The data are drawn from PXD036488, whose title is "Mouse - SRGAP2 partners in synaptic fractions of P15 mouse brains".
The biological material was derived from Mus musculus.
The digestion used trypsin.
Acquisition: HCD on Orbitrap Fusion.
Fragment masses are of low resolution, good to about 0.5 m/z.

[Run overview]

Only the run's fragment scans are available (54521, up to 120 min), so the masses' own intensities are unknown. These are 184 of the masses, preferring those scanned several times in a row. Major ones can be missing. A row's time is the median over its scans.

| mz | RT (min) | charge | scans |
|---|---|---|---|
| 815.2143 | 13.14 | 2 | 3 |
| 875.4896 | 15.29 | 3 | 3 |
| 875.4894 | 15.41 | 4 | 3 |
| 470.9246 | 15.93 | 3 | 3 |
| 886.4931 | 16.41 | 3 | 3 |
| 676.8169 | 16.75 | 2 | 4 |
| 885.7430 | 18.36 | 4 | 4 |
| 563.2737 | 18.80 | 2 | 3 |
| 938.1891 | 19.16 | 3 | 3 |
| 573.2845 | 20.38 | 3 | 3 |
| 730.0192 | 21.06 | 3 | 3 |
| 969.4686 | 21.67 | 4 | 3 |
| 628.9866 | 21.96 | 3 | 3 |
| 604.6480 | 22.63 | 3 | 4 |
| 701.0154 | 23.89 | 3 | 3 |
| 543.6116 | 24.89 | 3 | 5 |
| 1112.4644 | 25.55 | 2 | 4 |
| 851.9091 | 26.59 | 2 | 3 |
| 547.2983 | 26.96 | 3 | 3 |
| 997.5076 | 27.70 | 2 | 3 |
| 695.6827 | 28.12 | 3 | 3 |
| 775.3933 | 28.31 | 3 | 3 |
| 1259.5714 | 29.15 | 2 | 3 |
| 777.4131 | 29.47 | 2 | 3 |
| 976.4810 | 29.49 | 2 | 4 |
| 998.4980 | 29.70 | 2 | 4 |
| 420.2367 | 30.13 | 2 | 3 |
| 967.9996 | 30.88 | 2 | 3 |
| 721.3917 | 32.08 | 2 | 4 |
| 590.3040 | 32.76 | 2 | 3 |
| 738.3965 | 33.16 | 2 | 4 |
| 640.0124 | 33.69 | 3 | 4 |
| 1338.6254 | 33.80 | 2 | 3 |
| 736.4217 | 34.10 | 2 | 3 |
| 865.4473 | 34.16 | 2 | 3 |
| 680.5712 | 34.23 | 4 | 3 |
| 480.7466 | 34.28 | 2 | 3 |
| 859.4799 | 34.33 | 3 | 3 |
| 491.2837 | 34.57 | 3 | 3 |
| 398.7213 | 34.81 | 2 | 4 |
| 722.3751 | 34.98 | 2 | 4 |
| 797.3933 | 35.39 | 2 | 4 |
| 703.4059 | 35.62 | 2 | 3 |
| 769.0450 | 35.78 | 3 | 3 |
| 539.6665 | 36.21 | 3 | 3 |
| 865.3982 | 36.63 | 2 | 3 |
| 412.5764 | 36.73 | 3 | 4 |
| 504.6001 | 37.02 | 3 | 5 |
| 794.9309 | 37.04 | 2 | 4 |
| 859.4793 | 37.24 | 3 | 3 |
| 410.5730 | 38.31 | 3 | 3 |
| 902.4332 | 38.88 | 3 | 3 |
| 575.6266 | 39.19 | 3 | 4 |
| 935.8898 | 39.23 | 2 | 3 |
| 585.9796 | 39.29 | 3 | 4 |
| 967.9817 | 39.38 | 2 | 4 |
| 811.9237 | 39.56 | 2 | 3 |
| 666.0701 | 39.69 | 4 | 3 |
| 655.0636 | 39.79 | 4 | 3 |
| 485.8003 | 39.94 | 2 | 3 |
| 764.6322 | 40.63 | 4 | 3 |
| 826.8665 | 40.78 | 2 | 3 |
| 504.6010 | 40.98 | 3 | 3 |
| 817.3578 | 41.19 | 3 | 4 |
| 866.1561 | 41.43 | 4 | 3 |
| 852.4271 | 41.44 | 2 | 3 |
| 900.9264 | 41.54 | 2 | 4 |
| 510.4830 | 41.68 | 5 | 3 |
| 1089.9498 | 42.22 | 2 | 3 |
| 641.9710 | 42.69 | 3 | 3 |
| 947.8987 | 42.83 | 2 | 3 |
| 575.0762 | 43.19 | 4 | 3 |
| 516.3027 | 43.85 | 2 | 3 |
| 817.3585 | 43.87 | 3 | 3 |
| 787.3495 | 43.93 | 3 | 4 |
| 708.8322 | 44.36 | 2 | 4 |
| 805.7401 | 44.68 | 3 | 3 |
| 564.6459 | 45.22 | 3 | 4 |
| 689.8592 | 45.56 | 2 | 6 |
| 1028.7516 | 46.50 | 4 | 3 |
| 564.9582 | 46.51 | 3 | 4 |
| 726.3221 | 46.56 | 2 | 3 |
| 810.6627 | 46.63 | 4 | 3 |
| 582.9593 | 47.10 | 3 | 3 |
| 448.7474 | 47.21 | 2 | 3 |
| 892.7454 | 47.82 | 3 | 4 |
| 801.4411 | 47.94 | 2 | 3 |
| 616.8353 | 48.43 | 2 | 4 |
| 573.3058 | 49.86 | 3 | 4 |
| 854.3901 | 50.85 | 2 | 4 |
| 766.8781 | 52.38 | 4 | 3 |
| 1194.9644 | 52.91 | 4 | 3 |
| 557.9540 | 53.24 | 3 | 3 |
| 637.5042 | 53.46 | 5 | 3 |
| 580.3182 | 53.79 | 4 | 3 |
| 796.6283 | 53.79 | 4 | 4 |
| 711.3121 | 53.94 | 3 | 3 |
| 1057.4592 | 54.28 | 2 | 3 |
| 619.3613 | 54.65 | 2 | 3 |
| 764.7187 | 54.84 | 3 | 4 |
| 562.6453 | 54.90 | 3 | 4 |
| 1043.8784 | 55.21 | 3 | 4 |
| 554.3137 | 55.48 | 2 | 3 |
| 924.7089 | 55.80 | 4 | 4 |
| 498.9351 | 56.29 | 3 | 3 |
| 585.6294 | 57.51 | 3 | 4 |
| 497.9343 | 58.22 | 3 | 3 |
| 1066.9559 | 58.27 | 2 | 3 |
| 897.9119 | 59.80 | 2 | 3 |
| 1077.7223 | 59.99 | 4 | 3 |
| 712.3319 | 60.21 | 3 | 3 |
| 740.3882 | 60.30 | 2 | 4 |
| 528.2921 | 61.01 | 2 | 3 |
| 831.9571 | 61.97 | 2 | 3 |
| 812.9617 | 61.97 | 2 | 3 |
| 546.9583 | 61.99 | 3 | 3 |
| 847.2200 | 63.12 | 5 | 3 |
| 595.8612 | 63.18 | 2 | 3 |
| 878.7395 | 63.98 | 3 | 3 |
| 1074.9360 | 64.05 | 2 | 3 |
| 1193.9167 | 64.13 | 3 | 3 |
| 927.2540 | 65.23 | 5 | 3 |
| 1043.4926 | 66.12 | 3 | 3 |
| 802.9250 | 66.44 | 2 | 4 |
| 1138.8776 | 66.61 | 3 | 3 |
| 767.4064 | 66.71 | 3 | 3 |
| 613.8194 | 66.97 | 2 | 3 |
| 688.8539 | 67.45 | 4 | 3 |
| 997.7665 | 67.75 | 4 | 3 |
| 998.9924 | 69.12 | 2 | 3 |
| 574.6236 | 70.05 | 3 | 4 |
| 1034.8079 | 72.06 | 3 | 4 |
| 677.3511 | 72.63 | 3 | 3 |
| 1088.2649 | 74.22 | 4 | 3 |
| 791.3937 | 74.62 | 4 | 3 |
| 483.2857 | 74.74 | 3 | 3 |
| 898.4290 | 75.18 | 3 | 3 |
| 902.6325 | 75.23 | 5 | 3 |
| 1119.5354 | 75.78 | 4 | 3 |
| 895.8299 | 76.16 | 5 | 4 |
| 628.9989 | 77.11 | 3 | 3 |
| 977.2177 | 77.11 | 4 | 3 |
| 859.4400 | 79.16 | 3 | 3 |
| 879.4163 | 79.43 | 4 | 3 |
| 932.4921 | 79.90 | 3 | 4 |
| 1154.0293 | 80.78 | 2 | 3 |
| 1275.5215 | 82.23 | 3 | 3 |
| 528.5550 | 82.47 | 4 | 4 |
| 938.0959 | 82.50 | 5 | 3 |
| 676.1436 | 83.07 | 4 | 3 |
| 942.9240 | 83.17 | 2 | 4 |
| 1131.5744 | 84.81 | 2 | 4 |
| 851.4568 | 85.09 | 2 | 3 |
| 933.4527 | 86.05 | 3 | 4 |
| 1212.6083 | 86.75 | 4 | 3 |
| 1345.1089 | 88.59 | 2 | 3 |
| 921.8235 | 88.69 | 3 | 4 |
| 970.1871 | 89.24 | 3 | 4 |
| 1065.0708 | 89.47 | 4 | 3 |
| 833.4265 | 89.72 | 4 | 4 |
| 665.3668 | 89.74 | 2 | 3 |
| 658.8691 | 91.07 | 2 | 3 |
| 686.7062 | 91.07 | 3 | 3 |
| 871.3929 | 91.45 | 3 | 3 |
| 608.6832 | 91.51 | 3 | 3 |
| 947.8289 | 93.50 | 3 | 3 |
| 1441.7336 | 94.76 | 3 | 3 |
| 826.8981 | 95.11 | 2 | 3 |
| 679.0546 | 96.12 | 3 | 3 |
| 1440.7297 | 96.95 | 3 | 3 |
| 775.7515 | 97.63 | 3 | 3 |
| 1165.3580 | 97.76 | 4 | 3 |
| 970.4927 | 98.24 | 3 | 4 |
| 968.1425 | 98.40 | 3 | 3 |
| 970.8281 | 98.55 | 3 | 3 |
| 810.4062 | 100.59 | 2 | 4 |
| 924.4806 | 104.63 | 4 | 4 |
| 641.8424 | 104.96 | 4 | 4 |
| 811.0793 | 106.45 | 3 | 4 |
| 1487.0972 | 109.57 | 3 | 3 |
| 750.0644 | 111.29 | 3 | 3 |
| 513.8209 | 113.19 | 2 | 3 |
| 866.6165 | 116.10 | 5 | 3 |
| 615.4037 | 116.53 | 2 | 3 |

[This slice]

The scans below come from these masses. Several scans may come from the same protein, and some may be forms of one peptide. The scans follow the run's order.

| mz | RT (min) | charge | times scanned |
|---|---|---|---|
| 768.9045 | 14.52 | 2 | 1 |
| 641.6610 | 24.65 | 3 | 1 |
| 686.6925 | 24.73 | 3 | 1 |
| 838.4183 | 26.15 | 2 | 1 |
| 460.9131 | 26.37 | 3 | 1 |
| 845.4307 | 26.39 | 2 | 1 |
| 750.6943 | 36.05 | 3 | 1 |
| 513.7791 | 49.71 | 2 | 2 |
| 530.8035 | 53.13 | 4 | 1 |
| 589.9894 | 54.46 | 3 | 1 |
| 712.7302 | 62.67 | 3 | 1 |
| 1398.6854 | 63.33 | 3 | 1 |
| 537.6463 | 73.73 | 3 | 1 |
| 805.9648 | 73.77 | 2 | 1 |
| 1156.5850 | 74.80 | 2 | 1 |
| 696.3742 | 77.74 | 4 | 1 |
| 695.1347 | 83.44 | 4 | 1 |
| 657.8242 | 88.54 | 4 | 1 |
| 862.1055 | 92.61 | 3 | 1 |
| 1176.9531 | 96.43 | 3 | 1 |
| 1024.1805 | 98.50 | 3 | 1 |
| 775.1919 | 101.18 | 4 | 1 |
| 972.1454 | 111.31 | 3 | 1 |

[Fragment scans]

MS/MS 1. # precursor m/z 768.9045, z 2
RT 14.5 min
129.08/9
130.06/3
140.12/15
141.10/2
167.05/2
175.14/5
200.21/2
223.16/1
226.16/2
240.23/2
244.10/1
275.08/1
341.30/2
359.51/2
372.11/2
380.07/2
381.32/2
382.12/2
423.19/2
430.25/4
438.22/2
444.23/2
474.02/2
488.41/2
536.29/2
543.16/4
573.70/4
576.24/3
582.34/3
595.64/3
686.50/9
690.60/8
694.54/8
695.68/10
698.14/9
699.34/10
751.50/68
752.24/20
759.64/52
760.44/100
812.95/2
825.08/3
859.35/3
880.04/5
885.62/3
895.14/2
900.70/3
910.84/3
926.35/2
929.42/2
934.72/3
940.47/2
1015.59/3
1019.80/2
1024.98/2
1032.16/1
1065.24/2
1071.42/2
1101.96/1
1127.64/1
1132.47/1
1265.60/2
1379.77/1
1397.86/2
Matched peaks: -
Rank 1: no reliable match

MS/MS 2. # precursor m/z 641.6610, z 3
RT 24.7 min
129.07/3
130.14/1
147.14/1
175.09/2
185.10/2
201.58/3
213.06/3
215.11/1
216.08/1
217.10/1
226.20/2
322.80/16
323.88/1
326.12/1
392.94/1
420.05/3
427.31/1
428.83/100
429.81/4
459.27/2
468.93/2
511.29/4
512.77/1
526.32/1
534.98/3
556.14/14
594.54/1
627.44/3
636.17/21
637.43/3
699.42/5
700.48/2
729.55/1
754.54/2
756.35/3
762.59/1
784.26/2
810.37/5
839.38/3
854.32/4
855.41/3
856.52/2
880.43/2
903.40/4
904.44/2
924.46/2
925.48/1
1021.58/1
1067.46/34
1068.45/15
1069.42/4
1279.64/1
Matched peaks: 175.09 [y1]; 201.58 [y3 2+]; 322.80 [y5 2+]; 534.98 [y9 2+]; 556.14 [y15 3+]; 1067.46 [b11]; 756.35 [a8]
Rank 1: AADERGLAAPDPDLERAR, probability 90%

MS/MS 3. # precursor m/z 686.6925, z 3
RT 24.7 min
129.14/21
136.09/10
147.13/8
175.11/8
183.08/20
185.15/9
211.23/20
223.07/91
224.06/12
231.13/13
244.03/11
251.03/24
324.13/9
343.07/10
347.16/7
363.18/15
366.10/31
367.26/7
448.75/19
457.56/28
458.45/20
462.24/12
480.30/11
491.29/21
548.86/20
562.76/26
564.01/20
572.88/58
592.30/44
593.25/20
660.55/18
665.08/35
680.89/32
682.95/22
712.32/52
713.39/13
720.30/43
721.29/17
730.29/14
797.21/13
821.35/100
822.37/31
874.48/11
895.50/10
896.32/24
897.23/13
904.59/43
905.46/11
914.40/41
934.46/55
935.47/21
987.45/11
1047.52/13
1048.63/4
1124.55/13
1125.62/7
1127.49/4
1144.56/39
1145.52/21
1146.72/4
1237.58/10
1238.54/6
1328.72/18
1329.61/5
Matched peaks: 175.11 [y1]; 363.18 [y3]; 491.29 [y4]; 592.30 [y5]; 720.30 [y6]; 821.35 [y7]; 934.46 [y8]; 1047.52 [y9]; 1144.56 [y10]; 572.88 [y10 2+]; 1328.72 [y12]; 665.08 [y12 2+]; 797.21 [y14 2+]; 904.59 [y16 2+]; 251.03 [b2]; 366.10 [b3]; 730.29 [b6]; 914.40 [b8]; 1124.55 [b10]; 562.76 [b10 2+]; 1237.58 [b11]; 244.03 [y2-H2O]; 1127.49 [y10-NH3]; 895.50 [y16-H2O 2+]; 712.32 [b6-H2O]; 223.07 [a2]; 680.89 [precursor-H2O 3+]; 136.09 [Y immonium]; 367.26 [b3 iso1]; 713.39 [b6-H2O iso1]; 721.29 [y6 iso1]; 822.37 [y7 iso1]; 935.47 [y8 iso1]; 1048.63 [y9 iso1]; 1125.62 [b10 iso1]; 1145.52 [y10 iso1]; 1238.54 [b11 iso1]; 1329.61 [y12 iso1]
Rank 1: SYDVKHPSPLLTQTQTSR, probability 99%

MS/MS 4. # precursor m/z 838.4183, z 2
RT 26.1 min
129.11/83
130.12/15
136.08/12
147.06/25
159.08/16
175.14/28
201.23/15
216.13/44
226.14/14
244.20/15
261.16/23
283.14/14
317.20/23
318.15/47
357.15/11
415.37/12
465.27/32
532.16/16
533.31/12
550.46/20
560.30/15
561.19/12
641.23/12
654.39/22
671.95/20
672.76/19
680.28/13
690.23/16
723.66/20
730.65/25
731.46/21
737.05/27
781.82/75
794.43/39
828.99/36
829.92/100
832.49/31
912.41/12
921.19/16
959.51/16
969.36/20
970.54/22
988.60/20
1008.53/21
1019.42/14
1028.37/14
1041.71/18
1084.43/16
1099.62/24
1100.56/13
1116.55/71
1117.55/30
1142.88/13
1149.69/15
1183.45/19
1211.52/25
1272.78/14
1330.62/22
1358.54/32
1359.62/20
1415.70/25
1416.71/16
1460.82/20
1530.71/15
Matched peaks: 147.06 [y1]; 261.16 [y2]; 318.15 [y3]; 465.27 [y4]; 1019.42 [y9]; 1116.55 [y10]; 1460.82 [y13]; 216.13 [b2]; 317.20 [b3]; 560.30 [b5]; 969.36 [b9]; 1211.52 [b11]; 1358.54 [b12]; 1415.70 [b13]; 129.11 [y1-H2O]; 244.20 [y2-NH3]; 690.23 [y6-NH3]; 357.15 [b4-NH3]; 532.16 [a5]; 1330.62 [a12]; 680.28 [y12 2+ or b12 2+]; 828.99 [precursor-H2O 2+]; 159.08 [W immonium]; 1117.55 [y10 iso1]; 1416.71 [b13 iso1]
Rank 1: SQTGWPRGVNQFGNK, probability 99%

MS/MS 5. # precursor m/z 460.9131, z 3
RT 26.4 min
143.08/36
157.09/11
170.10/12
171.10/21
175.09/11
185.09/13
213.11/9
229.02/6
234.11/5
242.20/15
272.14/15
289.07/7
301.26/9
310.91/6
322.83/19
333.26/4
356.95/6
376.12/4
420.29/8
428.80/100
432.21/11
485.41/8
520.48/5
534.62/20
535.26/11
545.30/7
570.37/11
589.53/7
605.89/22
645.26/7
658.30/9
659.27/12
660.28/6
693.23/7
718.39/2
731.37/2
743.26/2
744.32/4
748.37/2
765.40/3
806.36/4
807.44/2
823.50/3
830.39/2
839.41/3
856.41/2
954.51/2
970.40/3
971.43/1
Against scan 2, the neutral mass is about 542.24 Da lighter. The peaks in common include that scan's y1, y5 2+ and y9 2+.
Matched peaks: 175.09 [y1]; 322.83 [y5 2+]; 856.41 [y7]; 428.80 [y7 2+]; 534.62 [y9 2+]; 356.95 [y9 3+]; 570.37 [y10 2+]; 605.89 [y11 2+]; 171.10 [b2]; 242.20 [b3]; 229.02 [y2-NH3]; 839.41 [y7-NH3]; 143.08 [a2]; 157.09 [y1-H2O or b4 2+]
Rank 1: GLAAPDPDLERAR, probability 99%

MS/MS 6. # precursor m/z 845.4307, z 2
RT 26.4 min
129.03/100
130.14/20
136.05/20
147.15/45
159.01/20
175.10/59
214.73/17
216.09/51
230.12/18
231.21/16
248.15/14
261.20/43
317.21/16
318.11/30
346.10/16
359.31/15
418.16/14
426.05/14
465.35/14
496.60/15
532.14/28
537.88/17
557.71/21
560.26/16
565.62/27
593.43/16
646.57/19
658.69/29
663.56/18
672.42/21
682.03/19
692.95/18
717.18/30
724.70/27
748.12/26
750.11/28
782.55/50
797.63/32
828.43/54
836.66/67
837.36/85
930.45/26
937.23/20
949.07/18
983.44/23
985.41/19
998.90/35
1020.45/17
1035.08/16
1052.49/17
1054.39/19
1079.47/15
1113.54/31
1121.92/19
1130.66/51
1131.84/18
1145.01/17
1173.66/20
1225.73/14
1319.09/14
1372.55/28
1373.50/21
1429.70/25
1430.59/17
Compared with scan 4, this peptide measures about 14.02 Da heavier. Recurring here: scan 4's b2, b3, b5, y1, y2, y3 and y4. Moved by the same mass: scan 4's b9 to 983.44, b11 to 1225.73, b12 to 1372.55, b13 to 1429.70, y10 to 1130.66.
Matched peaks: 147.15 [y1]; 261.20 [y2]; 318.11 [y3]; 465.35 [y4]; 593.43 [y5]; 1130.66 [y10]; 216.09 [b2]; 317.21 [b3]; 560.26 [b5]; 983.44 [b9]; 1225.73 [b11]; 1372.55 [b12]; 1429.70 [b13]; 129.03 [y1-H2O]; 1079.47 [b10-H2O]; 346.10 [a4]; 532.14 [a5]; 836.66 [precursor-H2O 2+]; 837.36 [precursor-NH3 2+]; 159.01 [W immonium]; 1131.84 [y10 iso1]; 1373.50 [b12 iso1]; 1430.59 [b13 iso1]
Rank 1: SQTGWPR[Methyl]GVNQFGNK, probability 85%

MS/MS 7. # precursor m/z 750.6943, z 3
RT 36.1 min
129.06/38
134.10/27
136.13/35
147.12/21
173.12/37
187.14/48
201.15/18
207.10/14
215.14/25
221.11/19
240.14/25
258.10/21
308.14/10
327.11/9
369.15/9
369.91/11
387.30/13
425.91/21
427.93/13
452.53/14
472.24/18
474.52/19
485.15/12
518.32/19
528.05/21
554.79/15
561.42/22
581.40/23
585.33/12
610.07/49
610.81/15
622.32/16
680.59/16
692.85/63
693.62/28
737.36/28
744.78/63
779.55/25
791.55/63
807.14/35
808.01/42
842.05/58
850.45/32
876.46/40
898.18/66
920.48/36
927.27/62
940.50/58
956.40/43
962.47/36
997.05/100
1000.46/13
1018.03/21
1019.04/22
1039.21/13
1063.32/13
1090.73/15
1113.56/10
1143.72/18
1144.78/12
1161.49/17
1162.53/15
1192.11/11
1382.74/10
Matched peaks: 622.32 [y5]; 737.36 [y6]; 369.15 [y6 2+]; 850.45 [y7]; 425.91 [y7 2+]; 554.79 [y9 2+]; 940.50 [y17 2+]; 997.05 [y18 2+]; 258.10 [b2]; 956.40 [b9]; 692.85 [b19 3+]; 215.14 [y2-NH3]; 240.14 [b2-H2O]; 744.78 [precursor-H2O 3+]
Rank 1: EQLDSGRIGADEEIDDFKGR, probability 90%

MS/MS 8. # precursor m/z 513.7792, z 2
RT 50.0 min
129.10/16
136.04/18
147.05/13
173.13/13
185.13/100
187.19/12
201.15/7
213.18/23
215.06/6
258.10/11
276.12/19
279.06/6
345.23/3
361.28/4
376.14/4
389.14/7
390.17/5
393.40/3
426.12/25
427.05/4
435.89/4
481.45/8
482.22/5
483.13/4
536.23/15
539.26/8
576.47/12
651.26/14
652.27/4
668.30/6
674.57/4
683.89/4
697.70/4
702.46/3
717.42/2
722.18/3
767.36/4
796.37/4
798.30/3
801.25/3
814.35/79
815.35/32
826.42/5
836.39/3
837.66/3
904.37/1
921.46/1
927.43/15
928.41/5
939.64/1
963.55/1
Matched peaks: 147.05 [y1]; 276.12 [y2]; 389.14 [y3]; 536.23 [y4]; 651.26 [y5]; 814.35 [y6]; 927.43 [y7]; 213.18 [b2]; 376.14 [b3]; 129.10 [y1-H2O]; 258.10 [y2-H2O]; 796.37 [y6-H2O]; 185.13 [a2]; 136.04 [Y immonium]; 652.27 [y5 iso1]; 815.35 [y6 iso1]; 928.41 [y7 iso1]
Rank 1: VIYDFIEK, probability 99%

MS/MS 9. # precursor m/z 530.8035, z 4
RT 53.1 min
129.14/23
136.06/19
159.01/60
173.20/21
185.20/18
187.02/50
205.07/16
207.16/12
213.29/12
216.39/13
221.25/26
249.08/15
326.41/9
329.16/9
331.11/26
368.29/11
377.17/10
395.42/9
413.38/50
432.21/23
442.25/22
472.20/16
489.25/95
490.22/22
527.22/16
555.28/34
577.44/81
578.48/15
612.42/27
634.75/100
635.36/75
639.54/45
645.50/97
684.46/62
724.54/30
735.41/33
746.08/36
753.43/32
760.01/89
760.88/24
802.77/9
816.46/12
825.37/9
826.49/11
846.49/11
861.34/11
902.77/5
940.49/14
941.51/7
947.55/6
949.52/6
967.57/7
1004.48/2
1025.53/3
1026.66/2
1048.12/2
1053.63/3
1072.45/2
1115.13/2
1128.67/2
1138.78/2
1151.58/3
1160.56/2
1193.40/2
Matched peaks: 331.11 [y3]; 432.21 [y4]; 489.25 [y5]; 940.49 [y10]; 577.44 [y12 2+]; 634.75 [y13 2+]; 684.46 [y14 2+]; 612.42 [y18 3+]; 645.50 [y19 3+]; 187.02 [b2]; 442.25 [b4]; 555.28 [b5]; 753.43 [b7]; 377.17 [b7 2+]; 639.54 [b12 2+]; 724.54 [b14 2+]; 760.01 [b15 2+]; 816.46 [b16 2+]; 472.20 [y5-NH3]; 825.37 [y9-H2O]; 826.49 [y9-NH3]; 949.52 [b9-H2O]; 159.01 [a2]; 735.41 [y15 2+ or b7-H2O]; 490.22 [y5 iso1]; 941.51 [y10 iso1]
Rank 1: DAVRIPTVDGRPGLALGTGVR, probability 99%

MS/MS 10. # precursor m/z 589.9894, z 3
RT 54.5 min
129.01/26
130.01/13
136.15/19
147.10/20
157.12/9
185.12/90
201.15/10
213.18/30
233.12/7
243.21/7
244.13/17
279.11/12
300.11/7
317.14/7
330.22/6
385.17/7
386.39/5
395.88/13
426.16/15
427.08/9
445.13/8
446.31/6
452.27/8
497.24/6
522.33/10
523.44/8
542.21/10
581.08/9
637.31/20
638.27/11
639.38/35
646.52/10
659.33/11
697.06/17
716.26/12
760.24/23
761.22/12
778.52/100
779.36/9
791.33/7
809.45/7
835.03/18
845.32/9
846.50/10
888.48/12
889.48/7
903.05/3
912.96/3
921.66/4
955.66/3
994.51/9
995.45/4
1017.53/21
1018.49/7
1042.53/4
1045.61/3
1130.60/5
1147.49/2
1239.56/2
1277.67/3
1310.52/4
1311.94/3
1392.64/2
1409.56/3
Compared with scan 8, the neutral mass is about 741.40 Da heavier. The peaks in common include scan 8's b2 and y1. Moved by the same mass: scan 8's y2 to 1017.53 (y10 here), y3 to 1130.60 (y11 here), y4 to 1277.67 (y12 here), y5 to 1392.64 (y13 here).
Matched peaks: 147.10 [y1]; 317.14 [y3]; 659.33 [y7]; 330.22 [y7 2+]; 888.48 [y9]; 445.13 [y9 2+]; 1017.53 [y10]; 1130.60 [y11]; 1277.67 [y12]; 639.38 [y12 2+]; 1392.64 [y13]; 697.06 [y13 2+]; 778.52 [y14 2+]; 835.03 [y15 2+]; 213.18 [b2]; 129.01 [y1-H2O]; 300.11 [y3-NH3]; 185.12 [a2]; 136.15 [Y immonium]; 889.48 [y9 iso1]; 1018.49 [y10 iso1]
Rank 1: VIYDFIEKTGGVEAVK, probability 99%

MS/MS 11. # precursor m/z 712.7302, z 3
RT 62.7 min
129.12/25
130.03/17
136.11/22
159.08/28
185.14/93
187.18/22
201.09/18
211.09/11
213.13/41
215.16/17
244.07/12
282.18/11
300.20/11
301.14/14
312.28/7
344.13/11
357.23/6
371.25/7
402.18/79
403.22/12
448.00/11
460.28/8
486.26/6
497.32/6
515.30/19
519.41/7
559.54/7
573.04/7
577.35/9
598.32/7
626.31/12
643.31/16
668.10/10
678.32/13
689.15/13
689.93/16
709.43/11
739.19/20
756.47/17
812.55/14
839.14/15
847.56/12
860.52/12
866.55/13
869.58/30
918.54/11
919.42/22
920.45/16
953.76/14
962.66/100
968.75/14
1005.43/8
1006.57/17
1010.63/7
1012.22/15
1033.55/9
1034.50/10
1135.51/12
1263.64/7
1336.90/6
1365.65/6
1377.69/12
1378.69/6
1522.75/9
Matched peaks: 402.18 [y4]; 515.30 [y5]; 643.31 [y6]; 756.47 [y7]; 919.42 [y8]; 1006.57 [y9]; 1135.51 [y10]; 1263.64 [y11]; 1377.69 [y12]; 689.15 [y12 2+]; 812.55 [y14 2+]; 869.58 [y15 2+]; 962.66 [y17 2+]; 1012.22 [y18 2+]; 213.13 [b2]; 300.20 [b3]; 129.12 [y1-H2O]; 201.09 [y2-NH3]; 497.32 [y5-H2O]; 626.31 [y6-NH3]; 860.52 [y15-H2O 2+]; 282.18 [b3-H2O]; 185.14 [a2]; 371.25 [a4]; 136.11 [Y immonium]; 403.22 [y4 iso1]; 920.45 [y8 iso1]; 1378.69 [y12 iso1]
Rank 1: LVSVNFVNKESYLQIPSAK, probability 99%

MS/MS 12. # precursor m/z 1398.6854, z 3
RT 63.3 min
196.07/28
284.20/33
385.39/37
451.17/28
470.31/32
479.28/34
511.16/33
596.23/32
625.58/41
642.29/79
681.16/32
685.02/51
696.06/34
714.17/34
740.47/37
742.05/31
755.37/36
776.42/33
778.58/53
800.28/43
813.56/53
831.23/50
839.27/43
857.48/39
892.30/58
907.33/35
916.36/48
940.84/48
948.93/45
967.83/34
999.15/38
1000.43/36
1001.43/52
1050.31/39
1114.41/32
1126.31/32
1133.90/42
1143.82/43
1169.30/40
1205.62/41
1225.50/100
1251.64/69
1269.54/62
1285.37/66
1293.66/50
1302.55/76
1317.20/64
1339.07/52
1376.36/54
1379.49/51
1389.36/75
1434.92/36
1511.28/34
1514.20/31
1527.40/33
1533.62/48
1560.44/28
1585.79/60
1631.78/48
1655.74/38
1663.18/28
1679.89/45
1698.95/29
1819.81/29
Matched peaks: 196.07 [y4 2+]; 831.23 [y8]; 1205.62 [y12]; 1302.55 [y13]; 1389.36 [y14]; 1585.79 [y16]; 857.48 [y17 2+]; 1114.41 [y22 2+]; 451.17 [b8 2+]; 1001.43 [b9 or y20 2+]; 1169.30 [b11 or y23-H2O 2+]
Rank 1: EVRPDSSETPAVTEQVLQPESLSQPVSPGTSEPESQGVSK isolated at M+1, probability 90%

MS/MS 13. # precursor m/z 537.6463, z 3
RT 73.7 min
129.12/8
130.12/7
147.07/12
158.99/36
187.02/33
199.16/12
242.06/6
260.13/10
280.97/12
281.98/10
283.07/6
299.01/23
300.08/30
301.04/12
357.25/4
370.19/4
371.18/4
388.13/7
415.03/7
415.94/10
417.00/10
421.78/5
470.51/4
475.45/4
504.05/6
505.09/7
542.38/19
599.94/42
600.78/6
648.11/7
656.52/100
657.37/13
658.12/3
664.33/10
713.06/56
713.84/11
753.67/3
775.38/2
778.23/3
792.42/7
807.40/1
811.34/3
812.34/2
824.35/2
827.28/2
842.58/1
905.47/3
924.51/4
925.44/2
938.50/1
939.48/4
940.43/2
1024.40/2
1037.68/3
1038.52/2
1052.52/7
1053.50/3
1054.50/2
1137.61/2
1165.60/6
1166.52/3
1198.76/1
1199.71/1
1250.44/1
Matched peaks: 147.07 [y1]; 260.13 [y2]; 388.13 [y3]; 421.78 [y7 2+]; 542.38 [y9 2+]; 599.94 [y10 2+]; 656.52 [y11 2+]; 713.06 [y12 2+]; 187.02 [b2]; 300.08 [b3]; 925.44 [b8]; 129.12 [y1-H2O]; 370.19 [y3-H2O]; 371.18 [y3-NH3]; 158.99 [a2]
Rank 1: DALLDQIRQGIQLK, probability 99%

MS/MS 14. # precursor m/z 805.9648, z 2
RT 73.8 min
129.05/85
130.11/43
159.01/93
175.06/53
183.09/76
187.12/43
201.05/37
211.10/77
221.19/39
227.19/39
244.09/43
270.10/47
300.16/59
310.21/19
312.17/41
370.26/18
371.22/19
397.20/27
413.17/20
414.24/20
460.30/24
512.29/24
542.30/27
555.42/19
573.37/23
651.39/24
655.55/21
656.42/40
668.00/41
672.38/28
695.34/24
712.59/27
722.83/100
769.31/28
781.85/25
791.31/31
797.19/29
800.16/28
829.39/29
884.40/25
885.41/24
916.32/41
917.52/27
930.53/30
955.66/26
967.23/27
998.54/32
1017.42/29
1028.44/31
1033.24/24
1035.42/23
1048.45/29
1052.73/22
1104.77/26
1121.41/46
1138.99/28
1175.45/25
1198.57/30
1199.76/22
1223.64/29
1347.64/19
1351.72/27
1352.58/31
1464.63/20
Same neutral mass as scan 13, at another charge and at about the same time. Recurring here: scan 13's b2, b3 and y9 2+.
Matched peaks: 955.66 [y8]; 542.30 [y9 2+]; 1198.57 [y10]; 187.12 [b2]; 300.16 [b3]; 413.17 [b4]; 656.42 [b6]; 769.31 [b7]; 1223.64 [b11]; 1351.72 [b12]; 1464.63 [b13]; 129.05 [y1-H2O]; 370.26 [y3-H2O]; 371.22 [y3-NH3]; 159.01 [a2]; 797.19 [precursor-H2O 2+]; 1199.76 [y10 iso1]
Rank 1: DALLDQIRQGIQLK, probability 99%

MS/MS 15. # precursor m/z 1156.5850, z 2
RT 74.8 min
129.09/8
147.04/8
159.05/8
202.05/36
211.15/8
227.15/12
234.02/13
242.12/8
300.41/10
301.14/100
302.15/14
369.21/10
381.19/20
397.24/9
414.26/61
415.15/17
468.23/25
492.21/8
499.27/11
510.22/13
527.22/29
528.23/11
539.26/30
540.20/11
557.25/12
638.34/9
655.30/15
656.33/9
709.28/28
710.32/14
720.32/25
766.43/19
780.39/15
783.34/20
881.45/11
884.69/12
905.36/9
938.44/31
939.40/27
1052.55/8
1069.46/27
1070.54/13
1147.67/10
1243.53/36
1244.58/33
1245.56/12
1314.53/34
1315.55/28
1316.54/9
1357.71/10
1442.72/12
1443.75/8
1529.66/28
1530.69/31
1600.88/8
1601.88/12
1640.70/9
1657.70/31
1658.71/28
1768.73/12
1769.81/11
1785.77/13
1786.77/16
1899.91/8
Matched peaks: 147.04 [y1]; 234.02 [y2]; 381.19 [y3]; 468.23 [y4]; 539.26 [y5]; 709.28 [y7]; 780.39 [y8]; 881.45 [y9]; 938.44 [y10]; 1243.53 [y13]; 1314.53 [y14]; 1442.72 [y15]; 1529.66 [y16]; 1600.88 [y17]; 1657.70 [y18]; 1785.77 [y19]; 202.05 [b2]; 301.14 [b3]; 414.26 [b4]; 527.22 [b5]; 655.30 [b6]; 783.34 [b8]; 129.09 [y1-H2O]; 1640.70 [y18-NH3]; 1768.73 [y19-NH3]; 397.24 [b4-NH3]; 510.22 [b5-NH3]; 638.34 [b6-NH3]; 766.43 [b8-NH3]; 499.27 [a5]; 1069.46 [y11 or b11]; 1147.67 [precursor-H2O 2+]; 415.15 [b4 iso1]; 528.23 [b5 iso1]; 540.20 [y5 iso1]; 656.33 [b6 iso1]; 710.32 [y7 iso1]; 1244.58 [y13 iso1]; 1315.55 [y14 iso1]; 1443.75 [y15 iso1]; 1530.69 [y16 iso1]; 1658.71 [y18 iso1]; 1769.81 [y19-NH3 iso1]; 1786.77 [y19 iso1]
Rank 1: SNVLLQGASQASSMGTAGLASFSK, probability 99%

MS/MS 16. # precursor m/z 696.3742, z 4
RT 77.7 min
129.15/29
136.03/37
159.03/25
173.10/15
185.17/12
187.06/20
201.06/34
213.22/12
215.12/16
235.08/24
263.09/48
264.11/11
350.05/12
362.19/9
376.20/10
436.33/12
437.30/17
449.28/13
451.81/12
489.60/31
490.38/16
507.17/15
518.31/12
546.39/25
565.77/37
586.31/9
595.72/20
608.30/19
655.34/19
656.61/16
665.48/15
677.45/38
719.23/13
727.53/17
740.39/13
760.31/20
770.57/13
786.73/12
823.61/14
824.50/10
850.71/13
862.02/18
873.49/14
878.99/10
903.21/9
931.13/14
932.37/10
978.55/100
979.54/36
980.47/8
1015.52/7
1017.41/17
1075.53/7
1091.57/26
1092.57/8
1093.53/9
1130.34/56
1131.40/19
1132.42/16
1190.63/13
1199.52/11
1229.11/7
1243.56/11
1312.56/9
Matched peaks: 518.31 [y5]; 655.34 [y6]; 978.55 [y9]; 489.60 [y9 2+]; 1091.57 [y10]; 546.39 [y10 2+]; 1190.63 [y11]; 677.45 [y12 2+]; 770.57 [y14 2+]; 823.61 [y23 3+]; 201.06 [b2]; 586.31 [b5]; 350.05 [b6 2+]; 1015.52 [b10]; 1130.34 [b11]; 565.77 [b11 2+]; 1243.56 [b12]; 903.21 [b17 2+]; 1312.56 [b13-H2O]; 173.10 [a2]; 136.03 [Y immonium]; 979.54 [y9 iso1]; 1092.57 [y10 iso1]; 1131.40 [b11 iso1]
Rank 1: ISNDRLGSGDDISVYVIPLIHGNKLS, probability 99%

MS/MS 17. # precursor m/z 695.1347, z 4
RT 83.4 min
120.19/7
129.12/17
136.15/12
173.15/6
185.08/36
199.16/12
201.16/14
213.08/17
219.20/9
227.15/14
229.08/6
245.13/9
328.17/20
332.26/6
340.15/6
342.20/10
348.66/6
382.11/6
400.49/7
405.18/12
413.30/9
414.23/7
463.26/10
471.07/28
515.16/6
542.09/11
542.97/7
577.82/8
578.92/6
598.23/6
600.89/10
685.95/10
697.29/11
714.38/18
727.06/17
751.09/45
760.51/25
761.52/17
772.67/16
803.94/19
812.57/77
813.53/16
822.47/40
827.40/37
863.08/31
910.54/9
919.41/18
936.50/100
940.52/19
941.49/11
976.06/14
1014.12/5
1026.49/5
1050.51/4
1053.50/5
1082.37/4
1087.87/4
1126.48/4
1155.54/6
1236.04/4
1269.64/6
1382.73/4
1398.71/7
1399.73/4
Matched peaks: 332.26 [y3]; 1026.49 [y9]; 1155.54 [y10]; 1269.64 [y11]; 1398.71 [y12]; 812.57 [y14 2+]; 542.09 [y14 3+]; 863.08 [y15 2+]; 919.41 [y16 2+]; 976.06 [y17 2+]; 714.38 [b7]; 827.40 [b8]; 940.52 [b9]; 1053.50 [b10]; 577.82 [b11 2+]; 910.54 [y16-H2O 2+]; 697.29 [b7-NH3]; 471.07 [b4 or b9 2+]; 120.19 [F immonium]; 941.49 [b9 iso1]; 1399.73 [y12 iso1]
Rank 1: RVTNVGSLLLTPQENESLFSFLGKK, probability 99%

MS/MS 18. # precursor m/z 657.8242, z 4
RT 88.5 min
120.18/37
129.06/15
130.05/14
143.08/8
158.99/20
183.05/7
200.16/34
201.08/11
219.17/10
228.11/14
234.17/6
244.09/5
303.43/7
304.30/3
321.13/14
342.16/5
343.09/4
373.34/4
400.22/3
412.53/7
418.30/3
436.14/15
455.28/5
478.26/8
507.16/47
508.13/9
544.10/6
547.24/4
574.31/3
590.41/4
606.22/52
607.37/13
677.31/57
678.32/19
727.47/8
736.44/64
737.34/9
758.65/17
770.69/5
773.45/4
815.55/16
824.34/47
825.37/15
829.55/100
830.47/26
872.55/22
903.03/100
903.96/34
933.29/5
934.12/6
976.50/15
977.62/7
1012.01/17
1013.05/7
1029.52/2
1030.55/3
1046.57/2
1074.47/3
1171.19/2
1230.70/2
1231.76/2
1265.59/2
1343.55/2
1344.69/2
Matched peaks: 234.17 [y2]; 321.13 [y3]; 436.14 [y4]; 507.16 [y5]; 606.22 [y6]; 677.31 [y7]; 824.34 [y8]; 455.28 [b4]; 228.11 [b4 2+]; 736.44 [b13 2+]; 829.55 [b14 2+]; 903.03 [b15 2+]; 976.50 [b16 2+]; 1012.01 [b17 2+]; 129.06 [y1-H2O]; 727.47 [b13-H2O 2+]; 120.18 [F immonium]; 158.99 [W immonium]; 508.13 [y5 iso1]; 607.37 [y6 iso1]; 678.32 [y7 iso1]; 825.37 [y8 iso1]
Rank 1: KPNDLEAFRIDGDWFFAVADSSK, probability 99%

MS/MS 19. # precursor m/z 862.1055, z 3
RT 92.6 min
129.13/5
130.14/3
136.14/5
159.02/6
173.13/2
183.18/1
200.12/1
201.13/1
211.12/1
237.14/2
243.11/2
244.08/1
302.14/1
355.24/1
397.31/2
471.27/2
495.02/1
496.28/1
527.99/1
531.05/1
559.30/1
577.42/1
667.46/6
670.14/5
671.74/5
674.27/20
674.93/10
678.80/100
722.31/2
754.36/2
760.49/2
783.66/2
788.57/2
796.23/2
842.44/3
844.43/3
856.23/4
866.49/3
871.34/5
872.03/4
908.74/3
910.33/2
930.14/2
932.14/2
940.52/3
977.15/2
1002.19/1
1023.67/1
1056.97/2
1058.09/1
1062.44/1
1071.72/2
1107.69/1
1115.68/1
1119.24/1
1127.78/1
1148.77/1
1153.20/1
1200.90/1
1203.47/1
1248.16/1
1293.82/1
Matched peaks: 910.33 [y15 2+]; 129.13 [b2 2+]; 722.31 [b12 2+]; 844.43 [b14 2+]; 678.80 [y11 2+ or b11 2+]; 856.23 [precursor-H2O 3+]
Rank 1: KQTHRDHVLLQSEDTIQDHQR, probability 75%

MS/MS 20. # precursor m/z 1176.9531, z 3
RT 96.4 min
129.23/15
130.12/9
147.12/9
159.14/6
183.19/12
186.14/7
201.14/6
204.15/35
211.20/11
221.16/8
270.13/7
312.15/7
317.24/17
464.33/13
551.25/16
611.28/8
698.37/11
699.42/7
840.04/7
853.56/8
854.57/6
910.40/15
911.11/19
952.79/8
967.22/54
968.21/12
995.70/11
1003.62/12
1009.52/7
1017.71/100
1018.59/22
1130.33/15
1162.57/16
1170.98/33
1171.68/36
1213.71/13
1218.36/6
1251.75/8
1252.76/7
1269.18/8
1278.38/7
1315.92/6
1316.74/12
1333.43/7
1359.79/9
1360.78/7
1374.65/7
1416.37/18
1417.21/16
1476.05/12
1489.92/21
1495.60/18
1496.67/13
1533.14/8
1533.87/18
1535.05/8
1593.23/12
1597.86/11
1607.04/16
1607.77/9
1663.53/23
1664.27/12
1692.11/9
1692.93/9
Matched peaks: 147.12 [y1]; 204.15 [y2]; 317.24 [y3]; 159.14 [y3 2+]; 464.33 [y4]; 551.25 [y5]; 698.37 [y6]; 910.40 [b17 2+]; 967.22 [b18 2+]; 1017.71 [b19 2+]; 1130.33 [b21 2+]; 1251.75 [b23 2+]; 1359.79 [b25 2+]; 1416.37 [b26 2+]; 1489.92 [b27 2+]; 1533.14 [b28 2+]; 1607.04 [b29 2+]; 1663.53 [b30 2+]; 1692.11 [b31 2+]; 186.14 [y2-H2O]; 1009.52 [y9-H2O]; 1597.86 [b29-H2O 2+]; 1170.98 [precursor-H2O 3+]
Rank 1: [Acetyl]-SSGQQPPRRVTNVGSLLLTPQENESLFSFLGK, probability 99%

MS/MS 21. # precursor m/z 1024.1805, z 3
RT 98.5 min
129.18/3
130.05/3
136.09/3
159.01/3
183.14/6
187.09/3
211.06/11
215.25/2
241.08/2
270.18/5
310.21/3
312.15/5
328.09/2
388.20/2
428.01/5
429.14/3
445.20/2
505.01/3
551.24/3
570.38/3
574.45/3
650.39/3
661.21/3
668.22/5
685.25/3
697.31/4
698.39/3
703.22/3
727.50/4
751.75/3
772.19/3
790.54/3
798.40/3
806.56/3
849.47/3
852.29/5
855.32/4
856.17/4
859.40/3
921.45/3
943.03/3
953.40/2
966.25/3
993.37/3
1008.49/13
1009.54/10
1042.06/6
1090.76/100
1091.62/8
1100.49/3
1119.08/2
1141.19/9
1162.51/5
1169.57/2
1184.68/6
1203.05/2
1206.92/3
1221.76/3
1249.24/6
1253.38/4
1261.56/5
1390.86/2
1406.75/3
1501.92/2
Matched peaks: 661.21 [y5]; 921.45 [y7]; 1162.51 [y10]; 1261.56 [y11]; 943.03 [y18 2+]; 993.37 [y19 2+]; 1042.06 [y20 2+]; 1090.76 [y21 2+]; 1184.68 [y23 2+]; 1249.24 [y24 2+]; 187.09 [b2]; 703.22 [b7]; 428.01 [b5-H2O]; 685.25 [b7-H2O]; 159.01 [a2]; 1141.19 [y22 2+ or b24 2+]
Rank 1: SVSDGQESTPPTPAPTSGIVGALMEVMQKR, probability 90%

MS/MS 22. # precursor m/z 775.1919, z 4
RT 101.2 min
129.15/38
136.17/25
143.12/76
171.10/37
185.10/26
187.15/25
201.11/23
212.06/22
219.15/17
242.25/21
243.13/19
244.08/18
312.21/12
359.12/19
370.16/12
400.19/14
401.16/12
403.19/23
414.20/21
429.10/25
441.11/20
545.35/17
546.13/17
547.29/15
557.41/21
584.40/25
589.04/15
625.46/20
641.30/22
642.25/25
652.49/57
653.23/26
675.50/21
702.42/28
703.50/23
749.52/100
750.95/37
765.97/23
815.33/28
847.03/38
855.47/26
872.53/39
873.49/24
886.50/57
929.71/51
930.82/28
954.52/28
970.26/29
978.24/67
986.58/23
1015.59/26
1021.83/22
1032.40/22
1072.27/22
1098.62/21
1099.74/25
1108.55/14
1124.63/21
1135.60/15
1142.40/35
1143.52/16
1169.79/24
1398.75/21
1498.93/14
Matched peaks: 403.19 [y4]; 702.42 [y7]; 886.50 [y9]; 1098.62 [y11]; 1169.79 [y12]; 1398.75 [y14]; 749.52 [y15 2+]; 872.53 [y17 2+]; 929.71 [y18 2+]; 978.24 [y19 2+]; 652.49 [y19 3+]; 1021.83 [y20 2+]; 1072.27 [y21 2+]; 171.10 [b2]; 242.25 [b3]; 855.47 [b8]; 954.52 [b9]; 750.95 [b14 2+]; 129.15 [y1-H2O]; 201.11 [y2-NH3]; 1124.63 [b11-H2O]; 143.12 [a2]
Rank 1: GIAEENKLVTSPNFVVTQALVALLADKGAK isolated at M+1, probability 99%

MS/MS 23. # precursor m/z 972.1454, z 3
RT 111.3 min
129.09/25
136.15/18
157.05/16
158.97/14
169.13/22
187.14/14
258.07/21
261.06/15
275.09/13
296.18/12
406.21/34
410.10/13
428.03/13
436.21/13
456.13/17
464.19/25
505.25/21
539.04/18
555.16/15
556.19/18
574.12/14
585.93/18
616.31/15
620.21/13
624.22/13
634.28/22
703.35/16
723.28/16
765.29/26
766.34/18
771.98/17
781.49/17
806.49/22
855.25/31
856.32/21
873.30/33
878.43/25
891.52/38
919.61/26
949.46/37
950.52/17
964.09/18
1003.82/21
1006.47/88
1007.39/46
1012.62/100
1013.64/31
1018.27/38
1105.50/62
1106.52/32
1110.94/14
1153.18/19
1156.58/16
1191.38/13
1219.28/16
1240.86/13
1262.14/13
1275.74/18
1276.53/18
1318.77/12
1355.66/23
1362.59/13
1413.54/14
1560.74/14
Against scan 21, this peptide measures about 156.11 Da lighter. The peaks in common include scan 21's b2 and b7. Shifted by that mass, divided by the ion's charge: scan 21's y5 to 505.25 (y4 here), y7 to 765.29 (y6 here), y10 to 1006.47 (y9 here), y11 to 1105.50 (y10 here), y20 2+ to 964.09 (y19 2+ here).
Matched peaks: 275.09 [y2]; 406.21 [y3]; 505.25 [y4]; 634.28 [y5]; 765.29 [y6]; 878.43 [y7]; 949.46 [y8]; 1006.47 [y9]; 1105.50 [y10]; 1275.74 [y12]; 1362.59 [y13]; 1560.74 [y15]; 964.09 [y19 2+]; 1012.62 [y20 2+]; 187.14 [b2]; 574.12 [b6]; 703.35 [b7]; 891.52 [b9]; 129.09 [y1-H2O]; 258.07 [y2-NH3]; 616.31 [y5-H2O]; 771.98 [y15-H2O 2+]; 1355.66 [y27-H2O 2+]; 169.13 [b2-H2O]; 556.19 [b6-H2O]; 873.30 [b9-H2O]; 950.52 [y8 iso1]; 1007.39 [y9 iso1]
Rank 1: SVSDGQESTPPTPAPTSGIVGALMEVMQK, probability 99%

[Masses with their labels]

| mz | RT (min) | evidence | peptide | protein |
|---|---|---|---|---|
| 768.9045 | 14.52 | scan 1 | unknown | - |
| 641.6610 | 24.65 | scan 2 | AADERGLAAPDPDLERAR | Tspyl5 |
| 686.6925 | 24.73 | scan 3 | SYDVKHPSPLLTQTQTSR | Ccp110 |
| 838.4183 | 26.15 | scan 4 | SQTGWPRGVNQFGNK | Nudt21 |
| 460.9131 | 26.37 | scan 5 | GLAAPDPDLERAR | Tspyl5 |
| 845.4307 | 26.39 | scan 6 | SQTGWPR[Methyl]GVNQFGNK | Nudt21 |
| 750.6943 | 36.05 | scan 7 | EQLDSGRIGADEEIDDFKGR | Ppil4 |
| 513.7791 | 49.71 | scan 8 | VIYDFIEK | Wasl |
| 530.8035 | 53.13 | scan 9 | DAVRIPTVDGRPGLALGTGVR | Nhsl3 |
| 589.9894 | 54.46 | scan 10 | VIYDFIEKTGGVEAVK | Wasl |
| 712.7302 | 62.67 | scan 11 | LVSVNFVNKESYLQIPSAK | Slit2 |
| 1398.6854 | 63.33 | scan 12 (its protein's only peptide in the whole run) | EVRPDSSETPAVTEQVLQPESLSQPVSPGTSEPESQGVSK isolated at M+1 | Pdzd2 (rests on one peptide) |
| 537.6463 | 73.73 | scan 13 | DALLDQIRQGIQLK | Wasl |
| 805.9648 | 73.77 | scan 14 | DALLDQIRQGIQLK | Wasl |
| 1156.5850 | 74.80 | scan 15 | SNVLLQGASQASSMGTAGLASFSK | Ccp110 |
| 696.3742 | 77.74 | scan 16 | ISNDRLGSGDDISVYVIPLIHGNKLS | Ppm1h |
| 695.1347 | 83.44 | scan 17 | RVTNVGSLLLTPQENESLFSFLGKK | Wasl |
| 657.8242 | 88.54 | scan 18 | KPNDLEAFRIDGDWFFAVADSSK | Lgi3 |
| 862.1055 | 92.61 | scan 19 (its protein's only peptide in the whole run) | KQTHRDHVLLQSEDTIQDHQR (uncertain) | Odad3, if the peptide is right (rests on one peptide) |
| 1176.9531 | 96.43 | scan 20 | [Acetyl]-SSGQQPPRRVTNVGSLLLTPQENESLFSFLGK | Wasl |
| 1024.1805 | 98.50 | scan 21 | SVSDGQESTPPTPAPTSGIVGALMEVMQKR | Wasl |
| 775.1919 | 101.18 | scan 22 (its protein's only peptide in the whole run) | GIAEENKLVTSPNFVVTQALVALLADKGAK isolated at M+1 | Herc1 (rests on one peptide) |
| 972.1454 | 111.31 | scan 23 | SVSDGQESTPPTPAPTSGIVGALMEVMQK | Wasl |

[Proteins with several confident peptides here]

- Scans 2 and 5: 2 peptides of Testis-specific Y-encoded-like protein 5 (Tspyl5, Q69ZB3). These scans cover residues 87-104 of its 406 residues.
- Scans 3 and 15: 2 peptides of Centriolar coiled-coil protein of 110 kDa (Ccp110, Q7TSH4). These scans cover residues 298-321 and 543-560 of its 1004 residues.
- Scans 8, 10, 13, 14, 17, 20, 21 and 23: 7 peptides of Actin nucleation-promoting factor WASL (Wasl, Q91YD9). These scans cover residues 2-34, 251-266 and 431-474 of its 501 residues.